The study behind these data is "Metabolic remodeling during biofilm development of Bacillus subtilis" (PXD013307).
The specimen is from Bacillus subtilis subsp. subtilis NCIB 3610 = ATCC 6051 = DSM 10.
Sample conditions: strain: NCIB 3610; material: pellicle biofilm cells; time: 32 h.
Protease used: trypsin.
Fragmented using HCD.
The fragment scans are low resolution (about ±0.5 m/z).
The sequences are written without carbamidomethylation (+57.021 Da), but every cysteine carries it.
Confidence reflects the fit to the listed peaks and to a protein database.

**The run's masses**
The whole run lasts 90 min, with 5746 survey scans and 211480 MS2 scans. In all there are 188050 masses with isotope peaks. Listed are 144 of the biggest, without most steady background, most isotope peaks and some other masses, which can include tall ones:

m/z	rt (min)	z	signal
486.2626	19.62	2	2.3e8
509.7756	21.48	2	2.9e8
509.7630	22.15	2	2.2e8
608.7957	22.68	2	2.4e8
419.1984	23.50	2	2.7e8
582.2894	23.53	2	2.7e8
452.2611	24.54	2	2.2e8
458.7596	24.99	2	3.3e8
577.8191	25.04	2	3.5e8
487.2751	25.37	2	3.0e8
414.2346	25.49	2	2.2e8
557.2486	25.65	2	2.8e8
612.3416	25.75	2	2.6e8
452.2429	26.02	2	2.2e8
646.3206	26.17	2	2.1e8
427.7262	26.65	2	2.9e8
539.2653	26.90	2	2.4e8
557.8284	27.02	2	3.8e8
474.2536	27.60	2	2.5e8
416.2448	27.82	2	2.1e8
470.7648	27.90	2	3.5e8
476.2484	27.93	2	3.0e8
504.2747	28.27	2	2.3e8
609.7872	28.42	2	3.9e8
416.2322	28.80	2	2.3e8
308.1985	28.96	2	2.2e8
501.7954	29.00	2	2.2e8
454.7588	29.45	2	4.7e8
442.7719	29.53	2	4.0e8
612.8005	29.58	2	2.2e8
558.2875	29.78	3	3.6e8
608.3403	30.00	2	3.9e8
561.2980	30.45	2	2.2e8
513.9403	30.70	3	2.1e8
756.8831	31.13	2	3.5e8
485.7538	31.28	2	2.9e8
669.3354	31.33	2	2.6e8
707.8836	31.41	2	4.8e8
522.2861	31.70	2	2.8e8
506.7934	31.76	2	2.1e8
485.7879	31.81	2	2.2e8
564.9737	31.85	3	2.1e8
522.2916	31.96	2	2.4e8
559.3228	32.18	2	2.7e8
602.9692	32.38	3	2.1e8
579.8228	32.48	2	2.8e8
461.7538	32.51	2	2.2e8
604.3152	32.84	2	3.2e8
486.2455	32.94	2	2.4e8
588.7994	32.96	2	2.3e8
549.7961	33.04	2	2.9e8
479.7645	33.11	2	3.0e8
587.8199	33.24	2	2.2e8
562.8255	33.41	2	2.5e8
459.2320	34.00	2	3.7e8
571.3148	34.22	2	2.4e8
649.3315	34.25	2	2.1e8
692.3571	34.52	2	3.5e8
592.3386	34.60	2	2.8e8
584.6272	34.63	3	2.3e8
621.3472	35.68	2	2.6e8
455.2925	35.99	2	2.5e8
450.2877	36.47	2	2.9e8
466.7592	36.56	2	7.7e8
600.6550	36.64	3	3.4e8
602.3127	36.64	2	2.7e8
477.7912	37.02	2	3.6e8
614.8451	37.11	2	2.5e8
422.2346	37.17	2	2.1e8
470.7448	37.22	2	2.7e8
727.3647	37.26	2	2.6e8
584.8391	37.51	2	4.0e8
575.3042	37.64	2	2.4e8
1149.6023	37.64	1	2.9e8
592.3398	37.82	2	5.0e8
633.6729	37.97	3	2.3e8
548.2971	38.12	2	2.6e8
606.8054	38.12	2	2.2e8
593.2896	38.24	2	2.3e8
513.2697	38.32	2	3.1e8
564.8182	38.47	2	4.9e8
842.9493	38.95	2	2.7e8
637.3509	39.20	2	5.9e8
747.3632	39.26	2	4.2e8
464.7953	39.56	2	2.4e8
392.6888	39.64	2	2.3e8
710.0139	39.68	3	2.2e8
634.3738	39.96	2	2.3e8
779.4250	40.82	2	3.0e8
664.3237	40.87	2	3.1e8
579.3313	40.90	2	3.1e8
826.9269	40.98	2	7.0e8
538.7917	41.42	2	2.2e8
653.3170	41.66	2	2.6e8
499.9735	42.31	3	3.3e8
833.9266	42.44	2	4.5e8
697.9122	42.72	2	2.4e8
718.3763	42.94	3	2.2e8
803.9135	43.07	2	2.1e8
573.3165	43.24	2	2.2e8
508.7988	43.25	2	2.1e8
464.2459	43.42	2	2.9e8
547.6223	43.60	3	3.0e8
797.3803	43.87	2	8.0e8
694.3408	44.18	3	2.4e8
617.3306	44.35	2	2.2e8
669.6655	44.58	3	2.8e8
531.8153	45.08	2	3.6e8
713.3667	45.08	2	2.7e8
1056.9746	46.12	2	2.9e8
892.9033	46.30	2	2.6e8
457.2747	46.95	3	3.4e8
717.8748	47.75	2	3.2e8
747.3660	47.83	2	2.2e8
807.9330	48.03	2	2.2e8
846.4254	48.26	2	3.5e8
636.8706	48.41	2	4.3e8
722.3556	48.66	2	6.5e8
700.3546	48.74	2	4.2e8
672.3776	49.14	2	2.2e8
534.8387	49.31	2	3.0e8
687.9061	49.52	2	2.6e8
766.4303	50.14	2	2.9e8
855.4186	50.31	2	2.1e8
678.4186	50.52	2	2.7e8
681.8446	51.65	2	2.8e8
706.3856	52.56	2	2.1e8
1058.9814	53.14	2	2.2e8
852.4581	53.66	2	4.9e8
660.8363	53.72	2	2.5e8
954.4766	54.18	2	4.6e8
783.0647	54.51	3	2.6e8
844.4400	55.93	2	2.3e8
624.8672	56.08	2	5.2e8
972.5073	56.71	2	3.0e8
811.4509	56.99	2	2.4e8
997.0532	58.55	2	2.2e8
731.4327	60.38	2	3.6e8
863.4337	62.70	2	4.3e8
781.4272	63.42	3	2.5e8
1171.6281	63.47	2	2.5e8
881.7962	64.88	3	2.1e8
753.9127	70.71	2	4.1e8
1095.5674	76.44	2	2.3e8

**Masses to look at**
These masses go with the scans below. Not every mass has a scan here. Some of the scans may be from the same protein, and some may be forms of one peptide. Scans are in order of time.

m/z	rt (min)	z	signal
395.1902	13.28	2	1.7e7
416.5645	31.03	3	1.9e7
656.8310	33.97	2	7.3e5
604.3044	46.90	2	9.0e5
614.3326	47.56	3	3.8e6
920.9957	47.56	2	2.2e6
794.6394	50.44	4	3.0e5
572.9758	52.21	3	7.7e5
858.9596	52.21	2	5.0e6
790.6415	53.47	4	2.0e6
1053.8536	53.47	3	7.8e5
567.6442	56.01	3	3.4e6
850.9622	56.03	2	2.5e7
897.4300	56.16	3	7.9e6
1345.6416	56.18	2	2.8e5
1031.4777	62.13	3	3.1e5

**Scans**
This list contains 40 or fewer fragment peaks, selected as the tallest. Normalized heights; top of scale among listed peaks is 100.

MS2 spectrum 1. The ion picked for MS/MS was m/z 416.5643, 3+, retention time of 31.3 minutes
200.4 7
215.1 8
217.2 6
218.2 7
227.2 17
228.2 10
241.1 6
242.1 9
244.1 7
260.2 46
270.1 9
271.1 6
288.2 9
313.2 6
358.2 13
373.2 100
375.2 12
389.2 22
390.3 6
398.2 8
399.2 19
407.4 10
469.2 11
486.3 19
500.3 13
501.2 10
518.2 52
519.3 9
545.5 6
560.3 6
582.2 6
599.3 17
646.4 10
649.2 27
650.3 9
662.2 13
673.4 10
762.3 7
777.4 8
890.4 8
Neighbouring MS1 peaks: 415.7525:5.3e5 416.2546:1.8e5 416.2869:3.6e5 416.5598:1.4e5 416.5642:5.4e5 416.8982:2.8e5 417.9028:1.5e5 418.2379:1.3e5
Proposed peptide: KSAAQLMETIR
Probability correct: 99%
Also possible: -
From: Dihydroxy-acid dehydratase (ilvD, P51785)
Identified fragments:
y2	288.2
y3	389.2
y4	518.2
y5	649.2
y6	762.3
y7	890.4
y10 2+	560.3
b4	358.2
b5	486.3
b5 2+	244.1
b6	599.3
y4-H2O	500.3
b5-NH3	469.2
b3-NH3 or y2-H2O	270.1
y3 iso1	390.3
y4 iso1	519.3
y5 iso1	650.3

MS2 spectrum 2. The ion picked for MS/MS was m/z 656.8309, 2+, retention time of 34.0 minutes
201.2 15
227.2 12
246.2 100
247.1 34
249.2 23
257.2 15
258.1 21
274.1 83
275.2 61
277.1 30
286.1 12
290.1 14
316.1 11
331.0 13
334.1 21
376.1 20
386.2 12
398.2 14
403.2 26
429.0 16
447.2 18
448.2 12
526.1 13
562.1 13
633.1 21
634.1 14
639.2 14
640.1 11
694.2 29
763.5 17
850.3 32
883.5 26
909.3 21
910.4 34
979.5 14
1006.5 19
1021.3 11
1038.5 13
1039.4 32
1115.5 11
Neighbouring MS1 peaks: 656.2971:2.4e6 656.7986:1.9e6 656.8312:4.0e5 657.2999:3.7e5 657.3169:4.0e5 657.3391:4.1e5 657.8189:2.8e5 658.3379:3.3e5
Proposed peptide: SVFEGVGAYQAGK
Probability correct: 75%
Also possible: -
From: Dihydroxy-acid dehydratase (ilvD, P51785), if the peptide is right
Identified fragments:
y4	403.2
y7	694.2
y9	850.3
y10	979.5
b3	334.1
b9	910.4
b10	1038.5
y3-NH3	258.1
y4-NH3	386.2
b3-H2O	316.1
b10-NH3	1021.3

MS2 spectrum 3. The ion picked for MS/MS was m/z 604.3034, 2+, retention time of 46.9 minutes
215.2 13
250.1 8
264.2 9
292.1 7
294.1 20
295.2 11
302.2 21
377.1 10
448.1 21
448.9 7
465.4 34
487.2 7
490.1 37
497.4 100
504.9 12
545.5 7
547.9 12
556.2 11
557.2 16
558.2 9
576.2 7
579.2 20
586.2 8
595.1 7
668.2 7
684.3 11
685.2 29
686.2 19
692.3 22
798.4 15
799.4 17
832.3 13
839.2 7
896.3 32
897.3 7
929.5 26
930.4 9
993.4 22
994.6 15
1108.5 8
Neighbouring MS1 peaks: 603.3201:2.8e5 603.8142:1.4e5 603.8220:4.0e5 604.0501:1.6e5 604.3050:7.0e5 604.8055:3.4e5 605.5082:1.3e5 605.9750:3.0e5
Proposed peptide: ITPGM(ox)LMAAMR
Probability correct: 95%
Also possible: -
From: Dihydroxy-acid dehydratase (ilvD, P51785)
Identified fragments:
y3	377.1
y4	448.1
y5	579.2
y6	692.3
y7	839.2
y8	896.3
y9	993.4
y9 2+	497.4
y10 2+	547.9
b2	215.2
b3-H2O	294.1
precursor-H2O 2+	595.1
y8 iso1	897.3

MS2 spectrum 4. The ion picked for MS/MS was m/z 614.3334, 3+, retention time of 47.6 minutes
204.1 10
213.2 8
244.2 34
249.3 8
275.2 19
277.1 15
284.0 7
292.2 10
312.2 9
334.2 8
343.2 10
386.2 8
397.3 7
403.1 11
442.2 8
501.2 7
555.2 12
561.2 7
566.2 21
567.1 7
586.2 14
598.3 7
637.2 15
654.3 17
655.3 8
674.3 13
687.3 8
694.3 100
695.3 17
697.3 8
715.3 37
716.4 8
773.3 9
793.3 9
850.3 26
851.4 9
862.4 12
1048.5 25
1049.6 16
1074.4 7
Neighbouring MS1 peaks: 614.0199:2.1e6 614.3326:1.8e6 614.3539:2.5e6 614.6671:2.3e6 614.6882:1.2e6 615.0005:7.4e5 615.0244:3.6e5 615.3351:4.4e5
Proposed peptide: KISLSSVFEGVGAYQAGK
Probability correct: 99%
Also possible: -
From: Dihydroxy-acid dehydratase (ilvD, P51785)
Identified fragments:
y2	204.1
y3	275.2
y4	403.1
y5	566.2
y6	637.2
y7	694.3
y8	793.3
y8 2+	397.3
y9	850.3
b4	442.2
b7	715.3
b8	862.4
b10	1048.5
b3-NH3	312.2
b6-H2O	598.3
b7-H2O	697.3
a5	501.2
a7	687.3
y11-NH3 2+ or y11-H2O 2+	555.2
y5 iso1	567.1
y7 iso1	695.3
b7 iso1	716.4
y9 iso1	851.4
b10 iso1	1049.6

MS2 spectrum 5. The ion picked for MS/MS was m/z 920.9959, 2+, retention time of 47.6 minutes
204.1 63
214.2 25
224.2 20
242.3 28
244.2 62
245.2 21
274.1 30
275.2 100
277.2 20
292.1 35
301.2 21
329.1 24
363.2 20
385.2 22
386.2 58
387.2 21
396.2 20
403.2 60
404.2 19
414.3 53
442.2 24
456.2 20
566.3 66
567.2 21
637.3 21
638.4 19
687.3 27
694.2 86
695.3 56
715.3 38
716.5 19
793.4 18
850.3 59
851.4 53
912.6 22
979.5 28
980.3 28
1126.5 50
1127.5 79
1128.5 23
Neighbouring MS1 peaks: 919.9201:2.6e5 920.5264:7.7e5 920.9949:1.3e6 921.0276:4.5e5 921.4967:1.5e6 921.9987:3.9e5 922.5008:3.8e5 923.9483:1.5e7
Same neutral mass as scan 4, in a different charge state and at about the same time. Recurring here: scan 4's y2, y3, y4, y5, y6, y7, y8 and y9.
Proposed peptide: KISLSSVFEGVGAYQAGK
Probability correct: 99%
Also possible: -
From: Dihydroxy-acid dehydratase (ilvD, P51785)
Identified fragments:
y2	204.1
y3	275.2
y4	403.2
y5	566.3
y6	637.3
y7	694.2
y8	793.4
y9	850.3
y10	979.5
y11	1126.5
b2	242.3
b3	329.1
b4	442.2
b7	715.3
y4-H2O	385.2
y4-NH3	386.2
b2-H2O	224.2
a2	214.2
a3	301.2
a7	687.3
y4-NH3 iso1	387.2
y4 iso1	404.2
y5 iso1	567.2
b7 iso1	716.5

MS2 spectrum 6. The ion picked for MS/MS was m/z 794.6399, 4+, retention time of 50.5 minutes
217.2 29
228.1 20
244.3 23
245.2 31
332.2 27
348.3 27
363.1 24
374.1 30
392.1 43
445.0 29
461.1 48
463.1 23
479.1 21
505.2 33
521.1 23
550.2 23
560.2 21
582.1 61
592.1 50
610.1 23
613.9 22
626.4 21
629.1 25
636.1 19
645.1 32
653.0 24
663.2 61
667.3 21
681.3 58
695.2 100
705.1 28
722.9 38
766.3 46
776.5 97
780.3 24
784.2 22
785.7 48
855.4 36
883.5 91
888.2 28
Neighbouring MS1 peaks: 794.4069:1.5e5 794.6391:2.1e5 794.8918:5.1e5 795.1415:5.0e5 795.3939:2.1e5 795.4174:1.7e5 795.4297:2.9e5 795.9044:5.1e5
Proposed peptide: EAIREAGGVPFEFNTIGVDDGIAM(ox)GHIGMR
Probability correct: 70%
Also possible: EAIREAGGVPFEFNTIGVDDGIAMGHIGM(ox)R (20%)
From: Dihydroxy-acid dehydratase (ilvD, P51785)
Identified fragments for the first candidate:
y3	363.1
y8	888.2
y8 2+	445.0
y14 2+	722.9
b9	883.5
b12 2+	629.1

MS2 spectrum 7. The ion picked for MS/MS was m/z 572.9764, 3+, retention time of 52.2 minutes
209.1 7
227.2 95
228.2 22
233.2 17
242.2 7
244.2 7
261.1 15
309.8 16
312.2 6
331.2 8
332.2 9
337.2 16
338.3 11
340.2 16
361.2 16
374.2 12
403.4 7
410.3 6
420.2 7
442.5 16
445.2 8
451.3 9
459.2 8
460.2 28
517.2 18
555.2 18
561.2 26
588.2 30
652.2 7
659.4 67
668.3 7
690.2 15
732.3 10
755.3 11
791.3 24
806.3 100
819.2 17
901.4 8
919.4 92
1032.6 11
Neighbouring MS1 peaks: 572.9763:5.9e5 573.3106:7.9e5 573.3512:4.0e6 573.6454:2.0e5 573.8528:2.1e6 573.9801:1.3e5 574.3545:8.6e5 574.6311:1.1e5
Proposed peptide: INIPTIFVSGGPM(ox)AAGR
Probability correct: 99%
Also possible: -
From: Dihydroxy-acid dehydratase (ilvD, P51785)
Identified fragments:
y4	374.2
y5 2+	261.1
y6 2+	309.8
y8	732.3
y9	819.2
y10 2+	460.2
b6	652.2
y10-NH3	901.4
b4-H2O	420.2

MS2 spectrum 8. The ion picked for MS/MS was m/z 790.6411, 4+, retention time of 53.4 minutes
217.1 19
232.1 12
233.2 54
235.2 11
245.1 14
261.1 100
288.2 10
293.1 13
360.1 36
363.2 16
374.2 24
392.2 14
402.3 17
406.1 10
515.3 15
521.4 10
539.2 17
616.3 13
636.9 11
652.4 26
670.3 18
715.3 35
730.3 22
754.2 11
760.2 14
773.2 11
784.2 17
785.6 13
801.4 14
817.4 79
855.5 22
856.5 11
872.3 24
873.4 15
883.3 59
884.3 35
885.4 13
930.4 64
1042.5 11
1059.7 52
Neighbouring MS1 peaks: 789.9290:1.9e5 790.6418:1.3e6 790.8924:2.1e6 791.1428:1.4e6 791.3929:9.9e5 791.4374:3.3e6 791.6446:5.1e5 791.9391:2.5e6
Proposed peptide: EAIREAGGVPFEFNTIGVDDGIAMGHIGMR
Probability correct: 90%
Also possible: -
From: Dihydroxy-acid dehydratase (ilvD, P51785)
Identified fragments:
y3	363.2
y7	801.4
y8	872.3
y10	1042.5
y12 2+	636.9
y14 2+	715.3
b9	883.3
b20 2+	1059.7
y2-H2O	288.2
b6-H2O or y6-H2O	652.4
y6 or b6	670.3
a9 or y8-NH3	855.5
y8 iso1	873.4
b9 iso1	884.3

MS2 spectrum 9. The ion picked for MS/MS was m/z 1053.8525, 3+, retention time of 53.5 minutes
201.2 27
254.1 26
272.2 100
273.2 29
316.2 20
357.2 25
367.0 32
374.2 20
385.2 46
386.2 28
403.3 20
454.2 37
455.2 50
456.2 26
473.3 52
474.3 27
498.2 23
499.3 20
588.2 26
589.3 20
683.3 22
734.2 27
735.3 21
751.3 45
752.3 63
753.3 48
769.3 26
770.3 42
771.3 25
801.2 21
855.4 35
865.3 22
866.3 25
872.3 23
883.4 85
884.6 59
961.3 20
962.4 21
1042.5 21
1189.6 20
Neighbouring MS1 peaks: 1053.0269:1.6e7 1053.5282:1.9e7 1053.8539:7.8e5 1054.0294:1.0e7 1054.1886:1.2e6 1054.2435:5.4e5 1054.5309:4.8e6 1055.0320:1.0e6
The same neutral mass as scan 8, in a different charge state and at about the same time. Shared peaks include that scan's b9, y8 and y10.
Proposed peptide: EAIREAGGVPFEFNTIGVDDGIAMGHIGMR
Probability correct: 60%
Also possible: -
From: Dihydroxy-acid dehydratase (ilvD, P51785), if the peptide is right
Identified fragments:
y8	872.3
y10	1042.5
b2	201.2
b9	883.4
b10-H2O	962.4
y7 or b15-H2O 2+	801.2
y8-NH3 or a9	855.4
b16 2+ or b9-NH3	866.3

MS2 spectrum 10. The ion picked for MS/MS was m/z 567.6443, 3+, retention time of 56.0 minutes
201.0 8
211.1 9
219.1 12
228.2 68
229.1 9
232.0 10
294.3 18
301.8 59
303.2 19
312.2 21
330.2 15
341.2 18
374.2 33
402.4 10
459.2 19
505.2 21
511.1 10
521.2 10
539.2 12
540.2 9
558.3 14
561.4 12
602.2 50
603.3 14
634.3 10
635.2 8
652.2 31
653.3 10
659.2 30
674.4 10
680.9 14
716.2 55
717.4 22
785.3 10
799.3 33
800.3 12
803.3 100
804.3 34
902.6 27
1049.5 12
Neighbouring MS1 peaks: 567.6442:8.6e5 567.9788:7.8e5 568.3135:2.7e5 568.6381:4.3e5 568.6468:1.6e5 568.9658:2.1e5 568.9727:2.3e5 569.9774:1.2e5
Compared with scan 7, the neutral mass is about 16.00 Da lighter. The peaks in common include scan 7's b6 and y4. Moved by the same mass, divided by the ion's charge: scan 7's y6 2+ to 301.8, y8 to 716.2, y9 to 803.3.
Proposed peptide: INIPTIFVSGGPMAAGR
Probability correct: 99%
Also possible: -
From: Dihydroxy-acid dehydratase (ilvD, P51785)
Identified fragments:
y2	232.0
y3	303.2
y4	374.2
y5	505.2
y6	602.2
y6 2+	301.8
y7	659.2
y7 2+	330.2
y8	716.2
y9	803.3
y9 2+	402.4
y10	902.6
y11	1049.5
y14 2+	680.9
b2	228.2
b3	341.2
b5	539.2
b6	652.2
b7	799.3
b2-NH3	211.1
b5-H2O	521.2
b6-H2O	634.3
y9-H2O or y16-H2O 2+	785.3
y6 iso1	603.3
b6 iso1	653.3
y8 iso1	717.4
b7 iso1	800.3
y9 iso1	804.3

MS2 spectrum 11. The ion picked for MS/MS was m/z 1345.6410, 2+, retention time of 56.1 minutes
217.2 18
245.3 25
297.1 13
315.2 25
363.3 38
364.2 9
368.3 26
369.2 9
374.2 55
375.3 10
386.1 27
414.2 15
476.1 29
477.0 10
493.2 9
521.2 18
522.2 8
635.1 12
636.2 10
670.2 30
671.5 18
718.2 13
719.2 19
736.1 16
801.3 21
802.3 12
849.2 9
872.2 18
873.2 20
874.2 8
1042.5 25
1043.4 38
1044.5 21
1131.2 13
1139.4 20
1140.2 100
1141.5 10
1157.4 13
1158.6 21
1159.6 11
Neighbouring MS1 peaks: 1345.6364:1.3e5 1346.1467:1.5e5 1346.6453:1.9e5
Compared with scan 8, the neutral mass is about 469.27 Da lighter. Shared peaks include that scan's y3, y7, y8 and y10. Moved by the same mass: that scan's b9 to 414.2 (b5 here).
Proposed peptide: EAGGVPFEFNTIGVDDGIAMGHIGMR
Probability correct: 90%
Also possible: -
From: Dihydroxy-acid dehydratase (ilvD, P51785)
Identified fragments:
y3	363.3
y4	476.1
y6	670.2
y7	801.3
y8	872.2
y10	1042.5
y11	1157.4
b4	315.2
b5	414.2
b4-H2O	297.1
b6-H2O	493.2
a5	386.1
y11-H2O or y21 2+	1139.4
y3 iso1	364.2
y4 iso1	477.0
y7 iso1	802.3

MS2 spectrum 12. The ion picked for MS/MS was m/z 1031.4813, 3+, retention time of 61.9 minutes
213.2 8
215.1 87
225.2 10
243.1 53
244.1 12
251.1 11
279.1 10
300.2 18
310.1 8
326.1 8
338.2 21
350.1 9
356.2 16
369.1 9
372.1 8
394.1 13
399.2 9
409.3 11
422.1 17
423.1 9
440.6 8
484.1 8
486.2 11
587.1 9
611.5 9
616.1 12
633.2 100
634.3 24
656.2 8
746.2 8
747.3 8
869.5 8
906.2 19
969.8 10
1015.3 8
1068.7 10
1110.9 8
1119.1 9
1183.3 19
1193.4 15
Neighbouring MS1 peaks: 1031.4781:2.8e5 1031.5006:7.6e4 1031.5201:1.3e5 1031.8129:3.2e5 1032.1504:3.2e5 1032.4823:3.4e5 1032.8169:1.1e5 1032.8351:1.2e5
Proposed peptide: EIIADSVETVVSAHWFDGMVCIPNCDK
Probability correct: 90%
Also possible: -
From: Dihydroxy-acid dehydratase (ilvD, P51785)
Identified fragments:
y3	422.1
y5	633.2
y7	906.2
y10	1193.4
y20 2+	1183.3
b2	243.1
b3	356.2
b2-H2O	225.2
b3-H2O	338.2
b4-H2O	409.3
a2	215.1
a4	399.2
y6 or y19 3+	746.2
y5 iso1	634.3

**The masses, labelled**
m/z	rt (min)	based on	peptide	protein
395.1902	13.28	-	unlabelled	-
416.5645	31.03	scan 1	KSAAQLMETIR	ilvD
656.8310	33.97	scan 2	SVFEGVGAYQAGK (uncertain)	ilvD, if the peptide is right
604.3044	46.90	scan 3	ITPGM(ox)LMAAMR	ilvD
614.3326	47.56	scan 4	KISLSSVFEGVGAYQAGK	ilvD
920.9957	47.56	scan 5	KISLSSVFEGVGAYQAGK	ilvD
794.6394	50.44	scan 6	EAIREAGGVPFEFNTIGVDDGIAM(ox)GHIGMR (site uncertain)	ilvD
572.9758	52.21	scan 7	INIPTIFVSGGPM(ox)AAGR	ilvD
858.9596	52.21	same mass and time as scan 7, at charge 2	INIPTIFVSGGPM(ox)AAGR	ilvD
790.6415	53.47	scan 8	EAIREAGGVPFEFNTIGVDDGIAMGHIGMR	ilvD
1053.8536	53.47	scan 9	EAIREAGGVPFEFNTIGVDDGIAMGHIGMR (uncertain)	ilvD, if the peptide is right
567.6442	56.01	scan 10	INIPTIFVSGGPMAAGR	ilvD
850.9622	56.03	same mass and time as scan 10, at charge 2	INIPTIFVSGGPMAAGR	ilvD
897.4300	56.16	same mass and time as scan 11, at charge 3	EAGGVPFEFNTIGVDDGIAMGHIGMR	ilvD
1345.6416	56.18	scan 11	EAGGVPFEFNTIGVDDGIAMGHIGMR	ilvD
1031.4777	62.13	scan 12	EIIADSVETVVSAHWFDGMVCIPNCDK	ilvD

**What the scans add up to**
- Scans 1, 3, 4, 5, 6, 7, 8, 10, 11 and 12: 7 peptides of Dihydroxy-acid dehydratase (ilvD, P51785). These scans cover residues 62-91, 98-152, 158-175 and 234-244 of its 558 residues. Scans 2 and 9 may belong here too.